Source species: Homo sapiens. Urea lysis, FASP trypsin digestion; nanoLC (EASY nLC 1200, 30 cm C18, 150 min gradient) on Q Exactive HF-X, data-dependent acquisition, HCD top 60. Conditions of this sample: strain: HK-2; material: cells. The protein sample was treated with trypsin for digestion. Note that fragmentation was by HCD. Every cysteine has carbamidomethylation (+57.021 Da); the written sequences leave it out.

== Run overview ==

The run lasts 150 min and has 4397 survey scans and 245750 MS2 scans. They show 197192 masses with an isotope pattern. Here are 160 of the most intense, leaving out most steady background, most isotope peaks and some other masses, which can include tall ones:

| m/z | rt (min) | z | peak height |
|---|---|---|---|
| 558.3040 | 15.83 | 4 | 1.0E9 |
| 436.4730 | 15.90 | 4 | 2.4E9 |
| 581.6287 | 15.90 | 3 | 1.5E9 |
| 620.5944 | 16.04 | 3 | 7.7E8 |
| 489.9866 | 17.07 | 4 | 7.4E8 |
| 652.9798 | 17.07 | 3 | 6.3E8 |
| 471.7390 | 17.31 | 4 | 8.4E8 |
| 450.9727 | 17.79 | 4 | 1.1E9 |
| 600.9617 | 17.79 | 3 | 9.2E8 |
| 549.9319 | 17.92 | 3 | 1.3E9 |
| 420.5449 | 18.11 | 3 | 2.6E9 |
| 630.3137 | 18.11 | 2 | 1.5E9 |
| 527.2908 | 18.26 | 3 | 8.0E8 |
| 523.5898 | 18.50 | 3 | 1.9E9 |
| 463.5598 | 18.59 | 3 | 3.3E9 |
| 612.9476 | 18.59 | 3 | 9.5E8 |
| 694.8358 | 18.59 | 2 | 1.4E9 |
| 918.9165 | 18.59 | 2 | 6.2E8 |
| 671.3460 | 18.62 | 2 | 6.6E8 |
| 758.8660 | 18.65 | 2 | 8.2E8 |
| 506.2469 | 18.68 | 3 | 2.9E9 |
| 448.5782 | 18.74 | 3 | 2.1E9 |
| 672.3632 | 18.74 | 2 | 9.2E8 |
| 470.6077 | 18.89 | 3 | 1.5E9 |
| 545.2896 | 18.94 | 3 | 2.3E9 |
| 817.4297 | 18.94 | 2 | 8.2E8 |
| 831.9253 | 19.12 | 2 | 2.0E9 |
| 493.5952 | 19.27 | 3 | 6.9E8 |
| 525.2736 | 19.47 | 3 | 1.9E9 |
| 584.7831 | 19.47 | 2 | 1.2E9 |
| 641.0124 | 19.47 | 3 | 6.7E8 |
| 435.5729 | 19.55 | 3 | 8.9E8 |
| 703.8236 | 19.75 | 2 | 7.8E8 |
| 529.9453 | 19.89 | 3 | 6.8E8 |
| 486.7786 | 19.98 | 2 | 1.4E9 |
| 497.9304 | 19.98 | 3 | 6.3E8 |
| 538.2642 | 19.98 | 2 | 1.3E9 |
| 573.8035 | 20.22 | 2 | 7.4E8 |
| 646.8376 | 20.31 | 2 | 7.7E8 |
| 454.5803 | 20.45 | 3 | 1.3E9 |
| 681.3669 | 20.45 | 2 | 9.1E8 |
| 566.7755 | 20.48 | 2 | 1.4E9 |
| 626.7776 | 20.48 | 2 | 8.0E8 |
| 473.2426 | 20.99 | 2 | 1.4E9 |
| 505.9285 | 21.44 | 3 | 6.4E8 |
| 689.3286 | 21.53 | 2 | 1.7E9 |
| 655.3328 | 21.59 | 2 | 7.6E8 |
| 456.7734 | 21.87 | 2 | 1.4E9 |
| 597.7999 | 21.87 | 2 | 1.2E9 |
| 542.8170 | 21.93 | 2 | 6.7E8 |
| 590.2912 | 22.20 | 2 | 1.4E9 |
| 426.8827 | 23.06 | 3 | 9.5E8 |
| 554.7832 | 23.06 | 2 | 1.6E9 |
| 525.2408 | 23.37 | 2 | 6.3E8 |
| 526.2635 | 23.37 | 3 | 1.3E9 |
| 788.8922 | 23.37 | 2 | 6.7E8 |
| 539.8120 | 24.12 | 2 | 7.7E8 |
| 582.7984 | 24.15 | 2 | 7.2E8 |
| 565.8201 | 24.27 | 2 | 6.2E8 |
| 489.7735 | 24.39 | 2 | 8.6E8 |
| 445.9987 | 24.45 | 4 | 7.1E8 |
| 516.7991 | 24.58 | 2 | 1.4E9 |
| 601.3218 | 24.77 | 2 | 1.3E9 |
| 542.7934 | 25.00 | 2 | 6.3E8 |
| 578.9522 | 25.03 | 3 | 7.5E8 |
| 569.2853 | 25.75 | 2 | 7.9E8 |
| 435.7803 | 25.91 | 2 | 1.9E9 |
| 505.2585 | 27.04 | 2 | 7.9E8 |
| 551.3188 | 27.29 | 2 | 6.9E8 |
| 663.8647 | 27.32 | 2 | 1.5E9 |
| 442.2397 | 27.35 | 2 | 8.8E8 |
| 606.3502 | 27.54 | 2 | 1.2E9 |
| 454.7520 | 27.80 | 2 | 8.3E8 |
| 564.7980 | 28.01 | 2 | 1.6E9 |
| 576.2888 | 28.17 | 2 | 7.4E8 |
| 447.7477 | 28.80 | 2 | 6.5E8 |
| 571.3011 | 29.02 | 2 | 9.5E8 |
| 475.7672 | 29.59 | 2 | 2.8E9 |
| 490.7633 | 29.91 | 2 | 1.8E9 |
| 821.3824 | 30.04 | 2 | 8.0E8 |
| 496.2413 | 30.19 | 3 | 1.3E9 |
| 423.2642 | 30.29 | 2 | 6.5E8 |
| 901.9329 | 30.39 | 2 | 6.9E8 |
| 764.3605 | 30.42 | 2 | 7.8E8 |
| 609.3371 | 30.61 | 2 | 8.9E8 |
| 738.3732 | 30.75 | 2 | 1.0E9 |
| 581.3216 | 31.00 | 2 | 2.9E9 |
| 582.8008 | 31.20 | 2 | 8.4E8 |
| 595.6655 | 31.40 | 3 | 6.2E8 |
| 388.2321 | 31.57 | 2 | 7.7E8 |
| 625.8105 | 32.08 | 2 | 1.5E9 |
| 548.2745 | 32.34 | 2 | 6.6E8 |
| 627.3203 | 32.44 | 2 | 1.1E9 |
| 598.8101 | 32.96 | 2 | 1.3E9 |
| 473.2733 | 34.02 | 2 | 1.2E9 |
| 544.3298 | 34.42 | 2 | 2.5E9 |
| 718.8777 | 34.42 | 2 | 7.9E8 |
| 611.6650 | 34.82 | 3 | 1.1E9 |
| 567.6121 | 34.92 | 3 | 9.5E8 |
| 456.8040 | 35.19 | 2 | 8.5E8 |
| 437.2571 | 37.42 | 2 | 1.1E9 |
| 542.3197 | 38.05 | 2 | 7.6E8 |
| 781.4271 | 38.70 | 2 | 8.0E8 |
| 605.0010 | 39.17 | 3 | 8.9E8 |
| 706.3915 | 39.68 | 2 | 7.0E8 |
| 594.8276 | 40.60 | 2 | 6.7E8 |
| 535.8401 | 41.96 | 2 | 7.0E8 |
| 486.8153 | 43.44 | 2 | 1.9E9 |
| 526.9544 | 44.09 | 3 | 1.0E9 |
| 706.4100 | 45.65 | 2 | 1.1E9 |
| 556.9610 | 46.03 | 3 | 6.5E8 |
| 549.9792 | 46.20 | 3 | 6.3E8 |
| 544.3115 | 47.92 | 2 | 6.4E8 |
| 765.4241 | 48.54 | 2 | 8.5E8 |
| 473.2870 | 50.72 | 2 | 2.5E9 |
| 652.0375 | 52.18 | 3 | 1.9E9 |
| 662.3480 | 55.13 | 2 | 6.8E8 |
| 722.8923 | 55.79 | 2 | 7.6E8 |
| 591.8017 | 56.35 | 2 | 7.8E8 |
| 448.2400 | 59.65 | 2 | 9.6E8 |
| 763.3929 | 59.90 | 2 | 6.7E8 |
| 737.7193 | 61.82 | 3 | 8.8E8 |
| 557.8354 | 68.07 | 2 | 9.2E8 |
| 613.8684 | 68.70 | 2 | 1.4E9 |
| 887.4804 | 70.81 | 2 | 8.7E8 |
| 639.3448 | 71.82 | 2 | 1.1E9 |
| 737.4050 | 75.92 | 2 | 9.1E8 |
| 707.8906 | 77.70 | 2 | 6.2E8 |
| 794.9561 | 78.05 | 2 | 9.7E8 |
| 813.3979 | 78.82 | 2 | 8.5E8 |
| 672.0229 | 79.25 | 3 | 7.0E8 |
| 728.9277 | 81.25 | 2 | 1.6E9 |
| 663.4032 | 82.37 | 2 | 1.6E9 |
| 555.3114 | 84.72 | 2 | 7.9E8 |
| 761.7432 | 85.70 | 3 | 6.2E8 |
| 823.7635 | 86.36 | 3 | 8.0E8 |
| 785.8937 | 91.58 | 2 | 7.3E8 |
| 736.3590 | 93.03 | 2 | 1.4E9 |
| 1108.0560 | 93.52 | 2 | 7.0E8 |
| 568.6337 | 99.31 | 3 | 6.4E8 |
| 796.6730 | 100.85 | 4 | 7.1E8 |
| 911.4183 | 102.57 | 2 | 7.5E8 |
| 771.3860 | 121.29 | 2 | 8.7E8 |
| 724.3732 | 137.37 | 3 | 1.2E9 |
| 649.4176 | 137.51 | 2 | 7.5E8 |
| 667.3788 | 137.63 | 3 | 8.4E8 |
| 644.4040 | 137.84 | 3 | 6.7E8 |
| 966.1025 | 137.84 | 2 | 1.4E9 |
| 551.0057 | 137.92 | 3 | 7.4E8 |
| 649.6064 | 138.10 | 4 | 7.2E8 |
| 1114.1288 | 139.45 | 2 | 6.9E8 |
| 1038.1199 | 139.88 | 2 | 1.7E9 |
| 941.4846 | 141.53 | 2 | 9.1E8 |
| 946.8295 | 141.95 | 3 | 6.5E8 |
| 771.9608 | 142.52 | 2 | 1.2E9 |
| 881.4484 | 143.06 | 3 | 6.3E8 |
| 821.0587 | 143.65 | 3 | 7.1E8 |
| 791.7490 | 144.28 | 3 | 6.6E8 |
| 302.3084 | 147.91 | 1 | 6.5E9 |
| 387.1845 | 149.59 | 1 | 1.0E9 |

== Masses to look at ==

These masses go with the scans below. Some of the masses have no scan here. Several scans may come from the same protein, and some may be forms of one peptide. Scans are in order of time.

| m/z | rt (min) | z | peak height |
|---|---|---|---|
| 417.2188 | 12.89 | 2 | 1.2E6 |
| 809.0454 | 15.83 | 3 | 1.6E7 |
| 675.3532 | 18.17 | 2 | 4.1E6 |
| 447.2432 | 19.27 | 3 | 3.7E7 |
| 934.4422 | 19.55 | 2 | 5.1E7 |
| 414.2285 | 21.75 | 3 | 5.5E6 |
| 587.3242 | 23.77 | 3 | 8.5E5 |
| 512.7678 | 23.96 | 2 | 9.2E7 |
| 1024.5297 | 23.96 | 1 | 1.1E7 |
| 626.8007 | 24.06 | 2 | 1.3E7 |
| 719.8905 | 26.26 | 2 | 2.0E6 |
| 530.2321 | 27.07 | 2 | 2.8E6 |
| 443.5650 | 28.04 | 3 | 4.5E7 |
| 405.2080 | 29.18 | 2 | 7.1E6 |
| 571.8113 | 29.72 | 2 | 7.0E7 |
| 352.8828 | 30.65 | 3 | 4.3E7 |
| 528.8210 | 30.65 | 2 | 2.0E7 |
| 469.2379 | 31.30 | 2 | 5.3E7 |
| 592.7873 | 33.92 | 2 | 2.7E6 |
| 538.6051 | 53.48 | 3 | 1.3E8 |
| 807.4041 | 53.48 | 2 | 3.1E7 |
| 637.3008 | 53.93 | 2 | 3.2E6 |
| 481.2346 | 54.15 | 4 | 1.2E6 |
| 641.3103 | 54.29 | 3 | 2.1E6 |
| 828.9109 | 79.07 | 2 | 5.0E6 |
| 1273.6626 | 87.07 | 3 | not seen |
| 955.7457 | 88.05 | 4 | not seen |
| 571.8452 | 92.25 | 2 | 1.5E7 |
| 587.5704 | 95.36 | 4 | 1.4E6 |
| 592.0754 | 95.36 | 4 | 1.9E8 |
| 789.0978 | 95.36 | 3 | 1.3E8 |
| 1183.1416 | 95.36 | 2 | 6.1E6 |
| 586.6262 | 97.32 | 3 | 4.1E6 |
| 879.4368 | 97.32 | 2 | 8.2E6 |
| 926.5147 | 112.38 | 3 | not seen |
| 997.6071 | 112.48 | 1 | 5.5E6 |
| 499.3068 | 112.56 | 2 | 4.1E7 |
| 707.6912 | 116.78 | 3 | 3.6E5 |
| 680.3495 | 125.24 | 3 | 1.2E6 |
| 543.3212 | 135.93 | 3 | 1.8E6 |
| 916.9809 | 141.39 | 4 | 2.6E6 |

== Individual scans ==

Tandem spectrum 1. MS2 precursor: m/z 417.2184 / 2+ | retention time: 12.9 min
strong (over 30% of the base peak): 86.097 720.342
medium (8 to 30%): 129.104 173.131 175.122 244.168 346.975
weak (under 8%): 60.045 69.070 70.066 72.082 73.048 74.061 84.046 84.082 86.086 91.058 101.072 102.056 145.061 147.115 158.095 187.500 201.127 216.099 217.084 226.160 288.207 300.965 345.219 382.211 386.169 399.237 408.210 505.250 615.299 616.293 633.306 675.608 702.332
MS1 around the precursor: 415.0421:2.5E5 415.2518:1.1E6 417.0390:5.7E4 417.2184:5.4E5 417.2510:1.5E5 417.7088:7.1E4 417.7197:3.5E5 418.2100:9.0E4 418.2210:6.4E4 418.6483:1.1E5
Best match: ISQCTPK, confident
Protein: Malate dehydrogenase, mitochondrial (MDH2, P40926)
Peak assignments: y1 (147.115), y2 (244.168), y3 (345.219), y4 (505.250), y5 (633.306), y6 (720.342), b2 (201.127), y1-H2O (129.104), y2-H2O (226.160), y5-H2O (615.299), y5-NH3 (616.293), y6-H2O (702.332), a2 (173.131), prec-H2O^2+ (408.210), internal SQ (216.099), imm S (60.045), imm P (70.066), imm T (74.061), imm Q-NH3 (84.046), imm K-NH3 (84.082), imm L/I (86.097), imm Q (101.072)

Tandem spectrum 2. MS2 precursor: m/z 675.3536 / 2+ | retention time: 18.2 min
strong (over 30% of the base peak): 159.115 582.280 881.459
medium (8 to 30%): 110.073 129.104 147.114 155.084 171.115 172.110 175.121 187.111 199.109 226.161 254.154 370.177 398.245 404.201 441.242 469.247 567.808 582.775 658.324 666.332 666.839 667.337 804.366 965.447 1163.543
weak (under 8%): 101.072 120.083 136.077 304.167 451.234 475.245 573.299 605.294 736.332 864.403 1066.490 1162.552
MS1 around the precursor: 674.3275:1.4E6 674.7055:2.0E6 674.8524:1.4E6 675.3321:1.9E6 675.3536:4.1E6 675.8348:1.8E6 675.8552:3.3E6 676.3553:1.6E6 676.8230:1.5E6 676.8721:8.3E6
Best match: SGAPGVPSGNGAPGPK, fairly confident
Protein: Heterogeneous nuclear ribonucleoprotein M (HNRNPM, P52272)
Peak assignments: y1 (147.114), y4 (398.245), y10 (881.459), y13^2+ (567.808), b5 (370.177), b6 (469.247), y1-H2O (129.104), b6-H2O (451.234), b11-NH3 (864.403), prec-NH3^2+ (666.839), internal PGV (254.154), prec-NH3^2+ iso1 (667.337)

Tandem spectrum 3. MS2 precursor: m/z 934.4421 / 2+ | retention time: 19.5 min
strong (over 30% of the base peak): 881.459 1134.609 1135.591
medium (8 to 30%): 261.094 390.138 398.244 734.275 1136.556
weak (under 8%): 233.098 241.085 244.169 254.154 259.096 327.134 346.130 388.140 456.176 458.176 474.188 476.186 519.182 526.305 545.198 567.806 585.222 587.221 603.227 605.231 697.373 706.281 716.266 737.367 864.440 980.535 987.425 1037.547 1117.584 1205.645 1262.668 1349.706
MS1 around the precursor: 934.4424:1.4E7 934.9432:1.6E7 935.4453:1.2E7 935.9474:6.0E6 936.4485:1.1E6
Relative to scan 2, this peptide measures about 518.18 Da heavier. Recurring here: scan 2's y4, y10 and y13^2+. Shifted by that mass: scan 2's b6 to 987.425 (b10 here).
Best match: MEEESGAPGVPSGNGAPGPK, confident
Protein: Heterogeneous nuclear ribonucleoprotein M (HNRNPM, P52272)
Peak assignments: y2 (244.169), y4 (398.244), y6 (526.305), y8 (697.373), y10 (881.459), y11 (980.535), y12 (1037.547), y13 (1134.609), y13^2+ (567.806), y14 (1205.645), y15 (1262.668), y16 (1349.706), b2 (261.094), b3 (390.138), b4 (519.182), b7 (734.275), b10 (987.425), y10-NH3 (864.440), y13-NH3 (1117.584), b7-H2O (716.266), a2 (233.098), a7 (706.281), internal EE-H2O (241.085), internal PGV (254.154), internal EE (259.096), internal EES (346.130), internal EEE (388.140)

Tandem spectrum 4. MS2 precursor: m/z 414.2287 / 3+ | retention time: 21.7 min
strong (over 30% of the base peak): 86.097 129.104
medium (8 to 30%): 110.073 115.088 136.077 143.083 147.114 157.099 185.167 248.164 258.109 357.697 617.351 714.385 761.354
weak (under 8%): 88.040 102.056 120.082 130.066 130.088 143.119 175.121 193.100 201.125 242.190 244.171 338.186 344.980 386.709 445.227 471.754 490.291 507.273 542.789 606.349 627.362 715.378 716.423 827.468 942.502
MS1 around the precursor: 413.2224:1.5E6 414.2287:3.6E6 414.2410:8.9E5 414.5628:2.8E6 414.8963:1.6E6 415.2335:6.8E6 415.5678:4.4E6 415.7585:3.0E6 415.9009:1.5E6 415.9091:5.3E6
Best match: GVAADLSHIETK, confident
Protein: Malate dehydrogenase, mitochondrial (MDH2, P40926)
Peak assignments: y1 (147.114), y2 (248.164), y4 (490.291), y5 (627.362), y6 (714.385), y6^2+ (357.697), y7 (827.468), y8 (942.502), y8^2+ (471.754), y9^2+ (507.273), y10^2+ (542.789), b2 (157.099), y1-NH3 (130.088), a2 (129.104), internal AA-CO (115.088), internal AA (143.083), internal LS (201.125), internal AAD (258.109), internal LSH (338.186), imm L/I (86.097), imm D (88.040), imm E (102.056), imm H (110.073)

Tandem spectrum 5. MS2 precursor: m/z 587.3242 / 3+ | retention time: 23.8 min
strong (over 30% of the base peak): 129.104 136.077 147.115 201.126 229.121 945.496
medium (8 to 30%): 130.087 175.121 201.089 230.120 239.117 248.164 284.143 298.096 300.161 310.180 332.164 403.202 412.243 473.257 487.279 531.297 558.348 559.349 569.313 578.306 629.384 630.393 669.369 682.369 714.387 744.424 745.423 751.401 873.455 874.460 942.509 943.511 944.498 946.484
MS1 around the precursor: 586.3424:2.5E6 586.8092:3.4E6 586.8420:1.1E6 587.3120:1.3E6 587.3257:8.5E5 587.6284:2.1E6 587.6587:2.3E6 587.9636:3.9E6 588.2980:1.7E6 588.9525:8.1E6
Against scan 4, this peptide measures about 519.29 Da heavier. Recurring here: scan 4's y1, y2 and y6.
Best match: IAHTPGVAADLSHIETK, leaning
Protein: Malate dehydrogenase, mitochondrial (MDH2, P40926), if the peptide is right
Peak assignments: y1 (147.115), y2 (248.164), y6 (714.387), y13^2+ (669.369), y1-H2O (129.104), y1-NH3 (130.087), y4-NH3 (473.257)

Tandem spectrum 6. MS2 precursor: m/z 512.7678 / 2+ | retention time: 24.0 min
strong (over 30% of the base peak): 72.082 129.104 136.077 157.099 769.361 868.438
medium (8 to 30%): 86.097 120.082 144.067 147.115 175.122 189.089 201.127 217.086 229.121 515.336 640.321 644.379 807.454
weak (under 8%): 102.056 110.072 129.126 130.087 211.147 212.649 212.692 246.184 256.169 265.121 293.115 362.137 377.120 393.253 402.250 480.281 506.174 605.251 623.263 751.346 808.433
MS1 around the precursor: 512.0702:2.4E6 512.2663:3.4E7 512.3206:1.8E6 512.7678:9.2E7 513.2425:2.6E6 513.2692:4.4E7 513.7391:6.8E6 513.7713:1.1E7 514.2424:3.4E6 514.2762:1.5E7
Best match: GVVECSFVK, confident
Protein: Malate dehydrogenase, mitochondrial (MDH2, P40926)
Peak assignments: y1 (147.115), y2 (246.184), y3 (393.253), y5 (640.321), y6 (769.361), y7 (868.438), b2 (157.099), b3 (256.169), y1-NH3 (130.087), y6-H2O (751.346), a2 (129.104), internal VE-CO (201.127), internal VE (229.121), internal ECS (377.120), imm V (72.082), imm E (102.056), imm F (120.082)

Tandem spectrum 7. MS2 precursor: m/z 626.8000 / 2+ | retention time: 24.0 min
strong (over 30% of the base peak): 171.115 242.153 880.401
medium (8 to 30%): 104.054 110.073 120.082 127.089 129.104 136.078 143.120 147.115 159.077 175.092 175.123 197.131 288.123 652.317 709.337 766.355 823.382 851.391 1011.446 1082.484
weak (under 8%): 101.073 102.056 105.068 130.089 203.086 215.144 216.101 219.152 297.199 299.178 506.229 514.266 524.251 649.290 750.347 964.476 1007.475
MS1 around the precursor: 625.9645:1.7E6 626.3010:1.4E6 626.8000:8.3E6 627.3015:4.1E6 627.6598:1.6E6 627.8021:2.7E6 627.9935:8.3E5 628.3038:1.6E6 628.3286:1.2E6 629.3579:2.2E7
Best match: GLAMGGGGGASFDR, confident
Protein: Heterogeneous nuclear ribonucleoprotein M (HNRNPM, P52272)
Peak assignments: y1 (175.123), y4 (524.251), y6 (652.317), y7 (709.337), y8 (766.355), y9 (823.382), y10 (880.401), y11 (1011.446), y11^2+ (506.229), y12 (1082.484), b2 (171.115), b3 (242.153), a2 (143.120), internal AS (159.077), internal AM-CO (175.092), internal AM (203.086), internal GAS (216.101), imm M (104.054), imm F (120.082)

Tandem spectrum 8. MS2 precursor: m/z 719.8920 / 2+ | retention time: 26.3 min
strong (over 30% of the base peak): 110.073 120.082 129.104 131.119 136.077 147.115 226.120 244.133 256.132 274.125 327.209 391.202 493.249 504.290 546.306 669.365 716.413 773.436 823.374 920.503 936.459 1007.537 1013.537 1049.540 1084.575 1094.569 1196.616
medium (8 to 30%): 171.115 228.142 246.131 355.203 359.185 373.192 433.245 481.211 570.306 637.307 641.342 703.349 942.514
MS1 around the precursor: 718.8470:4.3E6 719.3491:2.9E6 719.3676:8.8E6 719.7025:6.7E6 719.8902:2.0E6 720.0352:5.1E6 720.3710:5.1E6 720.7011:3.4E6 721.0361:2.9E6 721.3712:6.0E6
Best match: TPGVAADLSHIETK, leaning
Protein: Malate dehydrogenase, mitochondrial (MDH2, P40926), if the peptide is right
Peak assignments: y1 (147.115), y9 (1013.537), y10 (1084.575), y13^2+ (669.365), b3 (256.132), b4 (355.203), y1-H2O (129.104), a2 (171.115), a4 (327.209), imm H (110.073)

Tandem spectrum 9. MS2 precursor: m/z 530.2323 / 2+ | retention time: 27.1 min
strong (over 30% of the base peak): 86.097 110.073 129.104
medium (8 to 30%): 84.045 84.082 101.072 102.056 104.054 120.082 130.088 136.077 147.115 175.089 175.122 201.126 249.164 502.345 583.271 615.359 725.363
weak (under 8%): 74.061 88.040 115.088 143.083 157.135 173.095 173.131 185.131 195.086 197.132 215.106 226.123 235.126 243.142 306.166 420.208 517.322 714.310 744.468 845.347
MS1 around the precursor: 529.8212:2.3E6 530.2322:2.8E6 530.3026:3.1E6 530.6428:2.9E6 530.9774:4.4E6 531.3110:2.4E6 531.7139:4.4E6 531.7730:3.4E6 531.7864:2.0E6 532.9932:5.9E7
Best match: VDMMYGGMR, fairly confident
Protein: Citrate synthase, mitochondrial (CS, O75390)
Peak assignments: y1 (175.122), y2 (306.166), y4 (420.208), y5 (583.271), y6 (714.310), y7 (845.347), b2 (215.106), imm D (88.040), imm M (104.054), imm Y (136.077)

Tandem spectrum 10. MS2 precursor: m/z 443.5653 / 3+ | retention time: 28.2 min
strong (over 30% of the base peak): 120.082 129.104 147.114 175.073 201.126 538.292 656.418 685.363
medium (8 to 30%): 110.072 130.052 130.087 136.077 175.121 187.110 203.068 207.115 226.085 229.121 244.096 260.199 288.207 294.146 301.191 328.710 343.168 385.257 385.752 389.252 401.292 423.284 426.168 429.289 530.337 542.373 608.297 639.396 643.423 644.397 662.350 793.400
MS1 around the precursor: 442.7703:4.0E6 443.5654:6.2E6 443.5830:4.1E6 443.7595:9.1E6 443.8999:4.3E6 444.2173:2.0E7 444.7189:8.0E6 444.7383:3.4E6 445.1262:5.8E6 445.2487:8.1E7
Best match: LGLDHMASSIER, leaning
Protein: Heterogeneous nuclear ribonucleoprotein M (HNRNPM, P52272), if the peptide is right
Peak assignments: y1 (175.121), y6 (662.350), y7 (793.400), y11^2+ (608.297), imm H (110.072)

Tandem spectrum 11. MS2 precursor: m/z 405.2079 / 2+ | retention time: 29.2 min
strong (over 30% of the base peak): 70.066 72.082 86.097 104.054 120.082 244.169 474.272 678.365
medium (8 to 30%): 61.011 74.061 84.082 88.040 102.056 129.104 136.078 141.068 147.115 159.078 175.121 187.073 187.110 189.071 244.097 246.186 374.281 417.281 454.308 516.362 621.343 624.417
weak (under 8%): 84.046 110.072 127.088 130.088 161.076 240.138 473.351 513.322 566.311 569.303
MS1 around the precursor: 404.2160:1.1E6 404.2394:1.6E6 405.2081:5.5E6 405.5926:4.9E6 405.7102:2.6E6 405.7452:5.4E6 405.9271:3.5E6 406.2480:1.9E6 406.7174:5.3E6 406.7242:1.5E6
Best match: MGFGLER, fairly confident
Protein: Heterogeneous nuclear ribonucleoprotein M (HNRNPM, P52272)
Peak assignments: y1 (175.121), y4 (474.272), y5 (621.343), y6 (678.365), b2 (189.071), a2 (161.076), imm E-H2O (84.046), imm L/I (86.097), imm E (102.056), imm M (104.054), imm F (120.082)

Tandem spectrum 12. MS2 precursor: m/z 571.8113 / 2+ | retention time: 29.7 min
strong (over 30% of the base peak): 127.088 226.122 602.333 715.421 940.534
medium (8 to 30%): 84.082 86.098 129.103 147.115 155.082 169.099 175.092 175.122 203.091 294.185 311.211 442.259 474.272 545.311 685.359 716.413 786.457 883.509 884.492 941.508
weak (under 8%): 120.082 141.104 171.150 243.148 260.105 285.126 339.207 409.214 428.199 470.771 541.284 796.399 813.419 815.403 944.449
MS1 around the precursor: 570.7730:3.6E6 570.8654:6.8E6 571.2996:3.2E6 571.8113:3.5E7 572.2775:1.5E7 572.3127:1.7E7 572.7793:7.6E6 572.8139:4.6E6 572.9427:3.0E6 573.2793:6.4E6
Best match: AMGPALGAGIER, confident
Protein: Heterogeneous nuclear ribonucleoprotein M (HNRNPM, P52272)
Peak assignments: y1 (175.122), y4 (474.272), y5 (545.311), y6 (602.333), y7 (715.421), y8 (786.457), y9 (883.509), y9^2+ (442.259), y10 (940.534), y10^2+ (470.771), b2 (203.091), b3 (260.105), b5 (428.199), b6 (541.284), a2 (175.092), internal GP-CO (127.088), internal PA-CO (141.104), internal GP (155.082), internal PA (169.099), internal GPA (226.122), internal GPAL (339.207), imm L/I (86.098)

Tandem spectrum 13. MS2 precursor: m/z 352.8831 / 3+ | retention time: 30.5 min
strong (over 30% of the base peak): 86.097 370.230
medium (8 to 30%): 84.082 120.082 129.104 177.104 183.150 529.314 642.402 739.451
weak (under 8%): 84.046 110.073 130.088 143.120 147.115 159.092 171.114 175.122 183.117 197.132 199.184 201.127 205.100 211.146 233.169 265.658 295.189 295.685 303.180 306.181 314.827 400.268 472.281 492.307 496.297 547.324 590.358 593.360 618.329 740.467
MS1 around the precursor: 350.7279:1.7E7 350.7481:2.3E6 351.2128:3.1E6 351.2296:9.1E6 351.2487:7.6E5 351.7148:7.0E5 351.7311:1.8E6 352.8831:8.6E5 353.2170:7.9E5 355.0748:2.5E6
Best match: LGFPLERPK, confident
Protein: Citrate synthase, mitochondrial (CS, O75390)
Peak assignments: y1 (147.115), y3 (400.268), y4 (529.314), y5 (642.402), y6 (739.451), y6^2+ (370.230), y8^2+ (472.281), b2 (171.114), y1-H2O (129.104), y1-NH3 (130.088), a2 (143.120), internal GF-CO (177.104), internal PL-CO (183.150), internal GF (205.100), internal PL (211.146), imm E-H2O (84.046), imm K-NH3 (84.082), imm L/I (86.097), imm F (120.082)

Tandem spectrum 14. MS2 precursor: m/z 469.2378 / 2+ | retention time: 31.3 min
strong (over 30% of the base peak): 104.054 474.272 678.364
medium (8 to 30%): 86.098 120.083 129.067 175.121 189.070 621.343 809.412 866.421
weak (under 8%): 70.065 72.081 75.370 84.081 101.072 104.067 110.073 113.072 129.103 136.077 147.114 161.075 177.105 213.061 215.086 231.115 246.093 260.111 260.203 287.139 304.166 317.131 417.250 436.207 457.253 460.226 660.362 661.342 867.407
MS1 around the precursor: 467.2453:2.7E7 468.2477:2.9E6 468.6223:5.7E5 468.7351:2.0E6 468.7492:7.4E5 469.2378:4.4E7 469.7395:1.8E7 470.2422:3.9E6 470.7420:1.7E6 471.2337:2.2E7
Against scan 11, this peptide measures about 128.06 Da heavier. Shared peaks include that scan's y1, y4, y5 and y6. Shifted by that mass: that scan's b2 to 317.131 (b4 here).
Best match: AGMGFGLER, confident
Protein: Heterogeneous nuclear ribonucleoprotein M (HNRNPM, P52272)
Peak assignments: y1 (175.121), y2 (304.166), y3 (417.250), y4 (474.272), y5 (621.343), y6 (678.364), y7 (809.412), y8 (866.421), b2 (129.067), b3 (260.111), b4 (317.131), y2-NH3 (287.139), y6-NH3 (661.342), a2 (101.072), prec-H2O^2+ (460.226), internal GM-CO (161.075), internal GM (189.070), internal GMG (246.093), imm L/I (86.098), imm M (104.054), imm F (120.083)

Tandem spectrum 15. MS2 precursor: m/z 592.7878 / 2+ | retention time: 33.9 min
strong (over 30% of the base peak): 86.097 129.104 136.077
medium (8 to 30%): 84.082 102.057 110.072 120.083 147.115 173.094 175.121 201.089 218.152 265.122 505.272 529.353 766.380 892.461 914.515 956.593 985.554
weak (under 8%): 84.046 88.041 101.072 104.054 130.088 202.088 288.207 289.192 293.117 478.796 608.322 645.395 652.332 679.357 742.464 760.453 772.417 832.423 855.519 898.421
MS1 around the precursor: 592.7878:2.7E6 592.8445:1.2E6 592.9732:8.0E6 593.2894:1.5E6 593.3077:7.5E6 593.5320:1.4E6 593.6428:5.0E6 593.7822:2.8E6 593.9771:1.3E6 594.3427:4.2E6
Best match: not identified

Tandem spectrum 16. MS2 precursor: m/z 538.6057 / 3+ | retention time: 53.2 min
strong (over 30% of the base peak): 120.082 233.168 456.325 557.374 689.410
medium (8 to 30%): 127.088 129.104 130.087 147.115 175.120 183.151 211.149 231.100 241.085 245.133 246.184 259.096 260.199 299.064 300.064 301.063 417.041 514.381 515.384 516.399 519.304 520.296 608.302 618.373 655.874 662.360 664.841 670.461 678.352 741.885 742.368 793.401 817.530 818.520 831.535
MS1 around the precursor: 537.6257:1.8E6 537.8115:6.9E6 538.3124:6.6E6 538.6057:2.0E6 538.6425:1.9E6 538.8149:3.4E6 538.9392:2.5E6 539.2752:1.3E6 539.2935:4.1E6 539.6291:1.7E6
Best match: MGPLGLDHMASSIER, fairly confident
Protein: Heterogeneous nuclear ribonucleoprotein M (HNRNPM, P52272)
Peak assignments: y1 (175.120), y6 (662.360), y7 (793.401), y11^2+ (608.302), y12^2+ (664.841), y14^2+ (741.885)

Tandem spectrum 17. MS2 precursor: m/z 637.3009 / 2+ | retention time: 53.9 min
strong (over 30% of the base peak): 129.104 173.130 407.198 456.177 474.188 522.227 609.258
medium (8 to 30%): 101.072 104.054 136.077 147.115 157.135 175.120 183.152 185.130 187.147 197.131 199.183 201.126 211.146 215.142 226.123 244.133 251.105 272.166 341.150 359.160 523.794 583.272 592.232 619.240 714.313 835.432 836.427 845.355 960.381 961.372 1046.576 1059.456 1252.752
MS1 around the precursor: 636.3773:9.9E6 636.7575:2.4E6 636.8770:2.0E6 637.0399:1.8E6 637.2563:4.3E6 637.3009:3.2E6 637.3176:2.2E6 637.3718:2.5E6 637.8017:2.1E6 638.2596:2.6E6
Relative to scan 9, the neutral mass is about 214.14 Da heavier. Recurring here: that scan's y1, y5, y6 and y7.
Best match: ITVDMMYGGMR, confident
Protein: Citrate synthase, mitochondrial (CS, O75390)
Peak assignments: y1 (175.120), y5 (583.272), y6 (714.313), y7 (845.355), y8 (960.381), y9 (1059.456), b2 (215.142), b2-H2O (197.131), a2 (187.147), imm M (104.054), imm Y (136.077)

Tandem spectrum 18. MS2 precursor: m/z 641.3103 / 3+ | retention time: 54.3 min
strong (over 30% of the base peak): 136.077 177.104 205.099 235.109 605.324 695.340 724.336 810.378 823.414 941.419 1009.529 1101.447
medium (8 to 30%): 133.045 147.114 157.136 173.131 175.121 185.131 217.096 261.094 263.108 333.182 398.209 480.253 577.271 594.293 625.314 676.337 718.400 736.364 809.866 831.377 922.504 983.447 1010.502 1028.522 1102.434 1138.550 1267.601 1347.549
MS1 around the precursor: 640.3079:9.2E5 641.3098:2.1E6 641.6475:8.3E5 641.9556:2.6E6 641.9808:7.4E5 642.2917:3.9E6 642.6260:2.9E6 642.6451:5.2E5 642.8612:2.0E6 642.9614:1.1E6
Best match: GFVGYMEESGFLPHSHK, confident
Protein: Transmembrane 9 superfamily member 1 (TM9SF1, O15321)
Peak assignments: y1 (147.114), y5 (605.324), y6 (718.400), y8 (922.504), y9 (1009.529), y10 (1138.550), y11 (1267.601), y14^2+ (809.866), b2 (205.099), y11-H2O^2+ (625.314), a2 (177.104), imm Y (136.077)

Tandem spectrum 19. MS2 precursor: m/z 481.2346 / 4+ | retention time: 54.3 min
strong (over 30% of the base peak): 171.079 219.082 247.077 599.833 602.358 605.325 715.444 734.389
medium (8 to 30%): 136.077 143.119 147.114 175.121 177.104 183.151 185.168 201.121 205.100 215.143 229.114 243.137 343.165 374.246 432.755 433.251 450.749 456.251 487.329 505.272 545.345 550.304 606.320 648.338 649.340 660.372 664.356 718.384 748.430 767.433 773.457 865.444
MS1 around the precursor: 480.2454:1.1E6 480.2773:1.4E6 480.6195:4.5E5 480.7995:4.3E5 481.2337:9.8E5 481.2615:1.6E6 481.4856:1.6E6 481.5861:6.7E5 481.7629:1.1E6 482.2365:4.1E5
Same neutral mass as scan 18, at another charge and at about the same time. The peaks in common include scan 18's b2, y1 and y5.
Best match: GFVGYMEESGFLPHSHK, fairly confident
Protein: Transmembrane 9 superfamily member 1 (TM9SF1, O15321)
Peak assignments: y1 (147.114), y5 (605.325), y9^2+ (505.272), b2 (205.100), a2 (177.104), imm Y (136.077)

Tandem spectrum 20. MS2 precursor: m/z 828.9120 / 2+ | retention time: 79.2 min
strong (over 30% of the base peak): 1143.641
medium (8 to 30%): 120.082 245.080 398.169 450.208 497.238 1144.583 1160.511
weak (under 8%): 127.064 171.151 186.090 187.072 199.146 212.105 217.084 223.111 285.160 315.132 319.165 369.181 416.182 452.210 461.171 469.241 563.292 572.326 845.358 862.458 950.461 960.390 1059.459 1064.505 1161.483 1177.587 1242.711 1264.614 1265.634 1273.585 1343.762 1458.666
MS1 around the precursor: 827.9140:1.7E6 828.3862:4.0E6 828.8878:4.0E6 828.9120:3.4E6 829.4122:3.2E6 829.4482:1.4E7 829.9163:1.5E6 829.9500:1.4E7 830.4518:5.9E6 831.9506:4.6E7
Relative to scan 17, the neutral mass is about 383.22 Da heavier. The peaks in common include that scan's y7, y8 and y9.
Best match: VVGQITVDMMYGGMR, fairly confident
Protein: Citrate synthase, mitochondrial (CS, O75390)
Peak assignments: y7 (845.358), y8 (960.390), y9 (1059.459), y10 (1160.511), y11 (1273.585), y13 (1458.666), b2 (199.146), a2 (171.151)

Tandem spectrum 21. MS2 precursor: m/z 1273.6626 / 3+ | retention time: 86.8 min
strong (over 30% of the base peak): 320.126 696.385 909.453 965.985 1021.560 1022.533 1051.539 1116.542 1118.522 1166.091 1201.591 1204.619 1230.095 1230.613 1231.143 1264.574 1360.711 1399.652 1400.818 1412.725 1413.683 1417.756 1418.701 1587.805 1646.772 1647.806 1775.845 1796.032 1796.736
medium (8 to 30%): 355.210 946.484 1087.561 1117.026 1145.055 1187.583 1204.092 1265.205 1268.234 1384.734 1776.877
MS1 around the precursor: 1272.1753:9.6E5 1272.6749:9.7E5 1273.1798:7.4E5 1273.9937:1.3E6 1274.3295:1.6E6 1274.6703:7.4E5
Best match: GDFFPPERPQQLPHGLGGIGMGLGPGGQPIDANHLNK, fairly confident
Protein: Heterogeneous nuclear ribonucleoprotein M (HNRNPM, P52272)
Peak assignments: y6 (696.385), y9 (1021.560), y13 (1360.711), y16 (1587.805), b3 (320.126), b18^2+ (965.985), b19^2+ (1022.533), b21^2+ (1116.542), b22^2+ (1145.055), b23^2+ (1201.591), b24^2+ (1230.095)

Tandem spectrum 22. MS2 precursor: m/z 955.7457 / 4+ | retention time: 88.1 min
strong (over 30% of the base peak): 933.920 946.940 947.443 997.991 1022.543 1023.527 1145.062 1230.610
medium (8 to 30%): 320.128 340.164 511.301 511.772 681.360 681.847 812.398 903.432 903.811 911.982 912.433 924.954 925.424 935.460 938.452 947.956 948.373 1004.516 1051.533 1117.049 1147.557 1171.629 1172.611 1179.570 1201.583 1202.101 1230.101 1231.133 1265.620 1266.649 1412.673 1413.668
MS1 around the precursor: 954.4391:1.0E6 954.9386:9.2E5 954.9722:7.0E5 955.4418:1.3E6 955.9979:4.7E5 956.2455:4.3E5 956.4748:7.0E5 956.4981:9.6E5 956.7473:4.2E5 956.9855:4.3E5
Best match: GDFFPPERPQQLPHGLGGIGMGLGPGGQPIDAN[Deamidated]HLNK, tentative
Protein: Heterogeneous nuclear ribonucleoprotein M (HNRNPM, P52272), if the peptide is right
Peak assignments: y4 (511.301), y7 (812.398), y9 (1022.543), y9^2+ (511.772), y13^2+ (681.360), b3 (320.128), b12 (1412.673), b22^2+ (1145.062), b24^2+ (1230.101), y9-H2O (1004.516), y24-NH3^2+ (1147.557), internal PGGQ (340.164), b24^2+ iso1 (1230.610), b12 iso1 (1413.668)

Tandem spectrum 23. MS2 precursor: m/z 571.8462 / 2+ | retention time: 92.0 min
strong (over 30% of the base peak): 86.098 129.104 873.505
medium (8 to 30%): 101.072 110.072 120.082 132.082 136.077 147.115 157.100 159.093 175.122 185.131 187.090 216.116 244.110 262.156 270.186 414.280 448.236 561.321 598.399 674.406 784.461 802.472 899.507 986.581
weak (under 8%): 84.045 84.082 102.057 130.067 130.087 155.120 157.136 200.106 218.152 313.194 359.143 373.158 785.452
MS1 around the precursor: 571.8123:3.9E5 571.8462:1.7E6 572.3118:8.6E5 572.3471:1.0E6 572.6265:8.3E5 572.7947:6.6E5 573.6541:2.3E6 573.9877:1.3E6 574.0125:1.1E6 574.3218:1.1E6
Best match: GVLAQLIWSR, confident
Protein: Citrate synthase, mitochondrial (CS, O75390)
Peak assignments: y1 (175.122), y2 (262.156), y3 (448.236), y4 (561.321), y5 (674.406), y6 (802.472), y7 (873.505), y8 (986.581), b2 (157.100), b3 (270.186), y6-H2O (784.461), y6-NH3 (785.452), a2 (129.104), internal LA-CO (157.136), internal LA (185.131), internal AQ (200.106), imm Q-NH3 (84.045), imm L/I (86.098), imm Q (101.072), imm W (159.093)

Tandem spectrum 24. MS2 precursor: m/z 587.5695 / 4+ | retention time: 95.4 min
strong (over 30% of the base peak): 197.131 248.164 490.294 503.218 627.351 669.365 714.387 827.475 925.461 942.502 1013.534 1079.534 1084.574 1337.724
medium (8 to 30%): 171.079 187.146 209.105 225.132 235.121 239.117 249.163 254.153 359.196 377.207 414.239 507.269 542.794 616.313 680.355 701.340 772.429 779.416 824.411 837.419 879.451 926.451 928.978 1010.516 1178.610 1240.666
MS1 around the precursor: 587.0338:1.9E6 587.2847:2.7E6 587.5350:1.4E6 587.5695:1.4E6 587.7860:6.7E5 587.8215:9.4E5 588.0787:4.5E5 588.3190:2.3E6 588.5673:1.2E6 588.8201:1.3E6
Best match: LTLYDIAHT[Dehydrated]PGVAADLSHIETK, tentative; or LTLYD[Dehydrated]IAHTPGVAADLSHIETK, doubtful; or LT[Dehydrated]LYDIAHTPGVAADLSHIETK, doubtful
Protein: Malate dehydrogenase, mitochondrial (MDH2, P40926)
Peak assignments (best match): y2 (248.164), y3 (377.207), y4 (490.294), y5 (627.351), y6 (714.387), y7 (827.475), y7^2+ (414.239), y8 (942.502), y9 (1013.534), y9^2+ (507.269), y10 (1084.574), y10^2+ (542.794), y12 (1240.666), y13 (1337.724), y13^2+ (669.365), y15^2+ (779.416), y18^2+ (928.978), y19^2+ (1010.516), y3-H2O (359.196), y8-NH3 (925.461), b2-H2O (197.131), b7-H2O (772.429), a2 (187.146), internal AH (209.105), internal PGV (254.153)

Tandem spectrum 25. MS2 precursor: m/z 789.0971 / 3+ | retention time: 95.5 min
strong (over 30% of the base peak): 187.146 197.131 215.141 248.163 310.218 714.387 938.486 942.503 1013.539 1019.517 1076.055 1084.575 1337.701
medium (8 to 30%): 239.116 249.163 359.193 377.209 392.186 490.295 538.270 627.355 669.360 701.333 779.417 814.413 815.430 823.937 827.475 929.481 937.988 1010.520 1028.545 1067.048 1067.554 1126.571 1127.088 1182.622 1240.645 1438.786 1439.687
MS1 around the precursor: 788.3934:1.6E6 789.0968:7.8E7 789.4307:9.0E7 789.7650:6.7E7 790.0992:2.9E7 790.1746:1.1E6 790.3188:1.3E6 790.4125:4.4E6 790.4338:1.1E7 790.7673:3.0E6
Compared with scan 4, this peptide measures about 1124.61 Da heavier. The peaks in common include that scan's y2, y4, y5, y6, y7 and y8.
Best match: LTLYDIAHTPGVAADLSHIETK, confident
Protein: Malate dehydrogenase, mitochondrial (MDH2, P40926)
Peak assignments: y2 (248.163), y3 (377.209), y4 (490.295), y5 (627.355), y6 (714.387), y7 (827.475), y8 (942.503), y9 (1013.539), y10 (1084.575), y12 (1240.645), y13 (1337.701), y13^2+ (669.360), y14 (1438.786), y16^2+ (823.937), y18^2+ (937.988), y19^2+ (1019.517), y20^2+ (1076.055), y21^2+ (1126.571), b2 (215.141), b9 (1028.545), b11 (1182.622), b18^2+ (938.486), y3-H2O (359.193), y10-NH3 (1067.554), y15-H2O^2+ (779.417), y16-NH3^2+ (815.430), y20-H2O^2+ (1067.048), b2-H2O (197.131), b3-H2O (310.218), b9-H2O (1010.520), b18-H2O^2+ (929.481), a2 (187.146), internal HT (239.116), internal LYD (392.186)

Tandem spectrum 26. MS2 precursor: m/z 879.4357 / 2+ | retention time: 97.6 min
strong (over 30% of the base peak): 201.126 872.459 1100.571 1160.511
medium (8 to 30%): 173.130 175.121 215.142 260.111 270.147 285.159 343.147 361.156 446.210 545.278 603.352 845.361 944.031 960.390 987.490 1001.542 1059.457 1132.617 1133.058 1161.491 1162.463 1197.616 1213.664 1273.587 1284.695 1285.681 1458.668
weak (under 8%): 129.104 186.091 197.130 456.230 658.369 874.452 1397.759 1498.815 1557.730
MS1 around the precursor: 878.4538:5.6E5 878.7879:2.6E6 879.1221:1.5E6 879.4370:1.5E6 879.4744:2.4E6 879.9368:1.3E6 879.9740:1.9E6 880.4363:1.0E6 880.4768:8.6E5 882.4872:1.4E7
Compared with scan 20, this peptide measures about 101.05 Da heavier. The peaks in common include that scan's y7, y8, y9, y10, y11 and y13.
Best match: TVVGQITVDMMYGGMR, confident
Protein: Citrate synthase, mitochondrial (CS, O75390)
Peak assignments: y1 (175.121), y7 (845.361), y8 (960.390), y9 (1059.457), y10 (1160.511), y11 (1273.587), y13 (1458.668), y14 (1557.730), b2 (201.126), a2 (173.130), internal VGQ (285.159)

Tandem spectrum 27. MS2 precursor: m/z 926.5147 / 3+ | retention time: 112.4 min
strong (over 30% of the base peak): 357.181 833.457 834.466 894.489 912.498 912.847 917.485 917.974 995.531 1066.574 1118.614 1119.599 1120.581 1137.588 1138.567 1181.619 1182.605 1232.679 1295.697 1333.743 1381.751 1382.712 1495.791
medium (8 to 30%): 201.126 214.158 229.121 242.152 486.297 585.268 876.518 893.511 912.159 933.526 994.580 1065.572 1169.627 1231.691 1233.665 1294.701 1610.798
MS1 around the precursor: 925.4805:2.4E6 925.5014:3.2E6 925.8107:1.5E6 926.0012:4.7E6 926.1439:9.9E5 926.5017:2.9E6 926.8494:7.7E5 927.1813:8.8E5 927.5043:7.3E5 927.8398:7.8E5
Best match: no confident match

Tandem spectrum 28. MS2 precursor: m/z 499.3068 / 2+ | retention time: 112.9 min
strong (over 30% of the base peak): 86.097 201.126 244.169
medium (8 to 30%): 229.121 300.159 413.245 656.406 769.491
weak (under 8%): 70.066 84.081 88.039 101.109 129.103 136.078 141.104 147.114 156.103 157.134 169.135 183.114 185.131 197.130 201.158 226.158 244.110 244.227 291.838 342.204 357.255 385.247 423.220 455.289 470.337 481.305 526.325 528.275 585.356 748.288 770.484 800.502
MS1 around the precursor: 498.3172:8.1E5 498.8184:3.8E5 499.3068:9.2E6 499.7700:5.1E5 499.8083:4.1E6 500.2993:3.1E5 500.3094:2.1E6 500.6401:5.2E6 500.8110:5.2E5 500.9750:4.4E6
Best match: DILADLIPK, confident
Protein: Citrate synthase, mitochondrial (CS, O75390)
Peak assignments: y1 (147.114), y2 (244.169), y3 (357.255), y4 (470.337), y5 (585.356), y6 (656.406), y7 (769.491), y7^2+ (385.247), b2 (229.121), b3 (342.204), b4 (413.245), b5 (528.275), y1-H2O (129.103), y2-H2O (226.158), a1 (88.039), a2 (201.126), internal LA-CO (157.134), internal LA (185.131), internal LAD (300.159), imm P (70.066), imm K-NH3 (84.081), imm L/I (86.097), imm K (101.109)

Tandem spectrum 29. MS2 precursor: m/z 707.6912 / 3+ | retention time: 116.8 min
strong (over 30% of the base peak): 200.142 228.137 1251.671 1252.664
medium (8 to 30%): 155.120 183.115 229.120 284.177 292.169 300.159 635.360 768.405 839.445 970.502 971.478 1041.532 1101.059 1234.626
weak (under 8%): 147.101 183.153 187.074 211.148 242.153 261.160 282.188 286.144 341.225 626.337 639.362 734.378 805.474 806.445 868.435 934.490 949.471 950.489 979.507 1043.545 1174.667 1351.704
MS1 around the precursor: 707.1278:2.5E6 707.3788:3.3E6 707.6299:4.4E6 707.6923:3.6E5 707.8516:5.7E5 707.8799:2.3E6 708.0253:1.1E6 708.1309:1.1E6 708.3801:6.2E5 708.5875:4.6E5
Best match: IGMGNIGPAGMGMEGIGFGINK, tentative
Protein: Heterogeneous nuclear ribonucleoprotein M (HNRNPM, P52272), if the peptide is right
Peak assignments: y2 (261.160), y6 (635.360), y9 (934.490), b10 (868.435)

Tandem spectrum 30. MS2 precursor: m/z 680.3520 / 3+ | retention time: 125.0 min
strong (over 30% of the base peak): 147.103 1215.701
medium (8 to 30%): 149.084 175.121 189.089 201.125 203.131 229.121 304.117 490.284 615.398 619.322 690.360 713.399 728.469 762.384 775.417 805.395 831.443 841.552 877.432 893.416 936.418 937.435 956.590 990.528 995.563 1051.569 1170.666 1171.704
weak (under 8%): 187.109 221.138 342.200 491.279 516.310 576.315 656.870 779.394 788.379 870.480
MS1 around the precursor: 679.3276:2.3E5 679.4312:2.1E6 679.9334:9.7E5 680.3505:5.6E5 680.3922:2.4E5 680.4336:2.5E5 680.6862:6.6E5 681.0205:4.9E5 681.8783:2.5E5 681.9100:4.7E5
Best match: VGEVTYVELLMDAEGK[Carbamyl]SR, tentative
Protein: Heterogeneous nuclear ribonucleoprotein M (HNRNPM, P52272), if the peptide is right
Peak assignments: y1 (175.121), y4 (490.284), y5 (619.322), y6 (690.360), y7 (805.395), y8 (936.418), b8 (877.432), b9 (990.528)

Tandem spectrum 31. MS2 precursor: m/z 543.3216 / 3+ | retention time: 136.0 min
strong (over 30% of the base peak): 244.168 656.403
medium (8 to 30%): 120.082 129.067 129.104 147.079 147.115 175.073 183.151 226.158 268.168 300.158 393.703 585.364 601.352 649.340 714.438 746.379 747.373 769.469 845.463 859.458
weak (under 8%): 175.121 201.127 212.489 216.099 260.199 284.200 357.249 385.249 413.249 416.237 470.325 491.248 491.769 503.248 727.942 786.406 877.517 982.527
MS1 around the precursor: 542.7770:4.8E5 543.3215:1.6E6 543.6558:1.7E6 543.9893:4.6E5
Against scan 28, the neutral mass is about 630.34 Da heavier. The peaks in common include that scan's y1, y2, y3, y5, y6 and y7^2+. Moved by the same mass: that scan's b2 to 859.458 (b8 here).
Best match: SSTNLKDILADLIPK, confident
Protein: Citrate synthase, mitochondrial (CS, O75390)
Peak assignments: y1 (147.115), y2 (244.168), y3 (357.249), y5 (585.364), y6 (656.403), y7^2+ (385.249), b2 (175.073), b5 (503.248), b7 (746.379), b8 (859.458), y1-H2O (129.104), y2-H2O (226.158), a2 (147.079), internal TN (216.099), internal LAD (300.158)

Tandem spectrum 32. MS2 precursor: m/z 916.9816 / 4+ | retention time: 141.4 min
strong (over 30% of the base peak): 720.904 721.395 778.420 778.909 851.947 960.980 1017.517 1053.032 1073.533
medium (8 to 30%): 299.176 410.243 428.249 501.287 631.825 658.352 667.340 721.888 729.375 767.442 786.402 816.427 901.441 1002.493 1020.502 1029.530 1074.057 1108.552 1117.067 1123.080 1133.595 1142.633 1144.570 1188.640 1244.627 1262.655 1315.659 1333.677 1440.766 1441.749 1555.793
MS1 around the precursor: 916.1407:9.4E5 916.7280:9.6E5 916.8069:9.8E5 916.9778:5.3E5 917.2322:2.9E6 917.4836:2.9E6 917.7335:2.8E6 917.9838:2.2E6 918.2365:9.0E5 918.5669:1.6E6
Best match: GIGTVTFEQSIEAVQAISMFN[Deamidated]GQLLFDRPMHVK, fairly confident
Protein: Heterogeneous nuclear ribonucleoprotein M (HNRNPM, P52272)
Peak assignments: y6 (767.442), y8 (1029.530), y9 (1142.633), y12 (1440.766), y12^2+ (720.904), y13 (1555.793), y13^2+ (778.420), y14^2+ (851.947), y16^2+ (960.980), y17^2+ (1017.517), y18^2+ (1053.032), y19^2+ (1117.067), b5 (428.249), b10 (1020.502), b11 (1133.595), b13 (1333.677), y19-NH3^2+ (1108.552), b5-H2O (410.243), b7-H2O (658.352), b10-H2O (1002.493), b12-H2O (1244.627), b13-H2O (1315.659)

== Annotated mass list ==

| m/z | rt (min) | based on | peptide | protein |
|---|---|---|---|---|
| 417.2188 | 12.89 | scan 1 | ISQCTPK | MDH2 |
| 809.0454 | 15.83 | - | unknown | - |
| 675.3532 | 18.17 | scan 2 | SGAPGVPSGNGAPGPK | HNRNPM |
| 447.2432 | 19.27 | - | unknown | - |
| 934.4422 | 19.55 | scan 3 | MEEESGAPGVPSGNGAPGPK | HNRNPM |
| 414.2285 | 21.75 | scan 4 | GVAADLSHIETK | MDH2 |
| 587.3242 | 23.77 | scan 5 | IAHTPGVAADLSHIETK (uncertain) | MDH2, if the peptide is right |
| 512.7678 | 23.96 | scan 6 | GVVECSFVK | MDH2 |
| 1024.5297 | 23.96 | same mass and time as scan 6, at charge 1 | GVVECSFVK | MDH2 |
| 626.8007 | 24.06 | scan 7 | GLAMGGGGGASFDR | HNRNPM |
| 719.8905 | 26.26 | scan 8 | TPGVAADLSHIETK (uncertain) | MDH2, if the peptide is right |
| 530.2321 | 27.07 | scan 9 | VDMMYGGMR | CS |
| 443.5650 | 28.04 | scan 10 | LGLDHMASSIER (uncertain) | HNRNPM, if the peptide is right |
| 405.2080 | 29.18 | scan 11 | MGFGLER | HNRNPM |
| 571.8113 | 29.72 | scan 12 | AMGPALGAGIER | HNRNPM |
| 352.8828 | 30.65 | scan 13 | LGFPLERPK | CS |
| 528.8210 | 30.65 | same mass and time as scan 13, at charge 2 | LGFPLERPK | CS |
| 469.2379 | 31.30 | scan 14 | AGMGFGLER | HNRNPM |
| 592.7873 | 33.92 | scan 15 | unknown | - |
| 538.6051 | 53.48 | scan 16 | MGPLGLDHMASSIER | HNRNPM |
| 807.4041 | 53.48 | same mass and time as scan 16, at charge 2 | MGPLGLDHMASSIER | HNRNPM |
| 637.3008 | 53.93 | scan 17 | ITVDMMYGGMR | CS |
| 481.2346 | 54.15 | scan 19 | GFVGYMEESGFLPHSHK | TM9SF1 |
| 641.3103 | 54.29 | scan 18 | GFVGYMEESGFLPHSHK | TM9SF1 |
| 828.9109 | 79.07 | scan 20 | VVGQITVDMMYGGMR | CS |
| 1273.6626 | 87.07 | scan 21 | GDFFPPERPQQLPHGLGGIGMGLGPGGQPIDANHLNK | HNRNPM |
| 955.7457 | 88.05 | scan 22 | GDFFPPERPQQLPHGLGGIGMGLGPGGQPIDAN[Deamidated]HLNK (only a guess) | HNRNPM, if the peptide is right |
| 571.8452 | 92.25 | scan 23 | GVLAQLIWSR | CS |
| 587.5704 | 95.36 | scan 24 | LTLYDIAHT[Dehydrated]PGVAADLSHIETK (site uncertain) | MDH2 |
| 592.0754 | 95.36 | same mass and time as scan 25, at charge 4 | LTLYDIAHTPGVAADLSHIETK | MDH2 |
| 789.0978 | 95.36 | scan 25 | LTLYDIAHTPGVAADLSHIETK | MDH2 |
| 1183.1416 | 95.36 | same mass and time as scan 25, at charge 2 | LTLYDIAHTPGVAADLSHIETK | MDH2 |
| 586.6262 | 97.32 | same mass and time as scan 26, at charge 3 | TVVGQITVDMMYGGMR | CS |
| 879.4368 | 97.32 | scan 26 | TVVGQITVDMMYGGMR | CS |
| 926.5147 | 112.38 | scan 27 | unknown | - |
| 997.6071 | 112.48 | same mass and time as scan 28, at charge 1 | DILADLIPK | CS |
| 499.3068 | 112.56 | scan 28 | DILADLIPK | CS |
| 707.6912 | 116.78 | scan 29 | IGMGNIGPAGMGMEGIGFGINK (uncertain) | HNRNPM, if the peptide is right |
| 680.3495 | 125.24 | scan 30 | VGEVTYVELLMDAEGK[Carbamyl]SR (only a guess) | HNRNPM, if the peptide is right |
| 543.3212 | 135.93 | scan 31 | SSTNLKDILADLIPK | CS |
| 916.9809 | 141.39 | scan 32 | GIGTVTFEQSIEAVQAISMFN[Deamidated]GQLLFDRPMHVK | HNRNPM |

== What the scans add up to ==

- Scans 1, 4, 6, 24 and 25: 4 peptides of Malate dehydrogenase, mitochondrial (MDH2, P40926). These scans cover residues 53-74, 209-215 and 271-279 of its 338 residues. Scans 5 and 8 may belong here too.
- Scans 2, 3, 7, 11, 12, 14, 16, 21 and 32: 9 peptides of Heterogeneous nuclear ribonucleoprotein M (HNRNPM, P52272). These scans cover residues 18-37, 245-277, 286-322, 457-471, 488-496, 595-606 and 608-621 of its 730 residues. Scans 10, 22, 29 and 30 may belong here too.
- Scans 9, 13, 17, 20, 23, 26, 28 and 31: 8 peptides of Citrate synthase, mitochondrial (CS, O75390). These scans cover residues 29-43, 58-73, 431-440 and 442-450 of its 466 residues.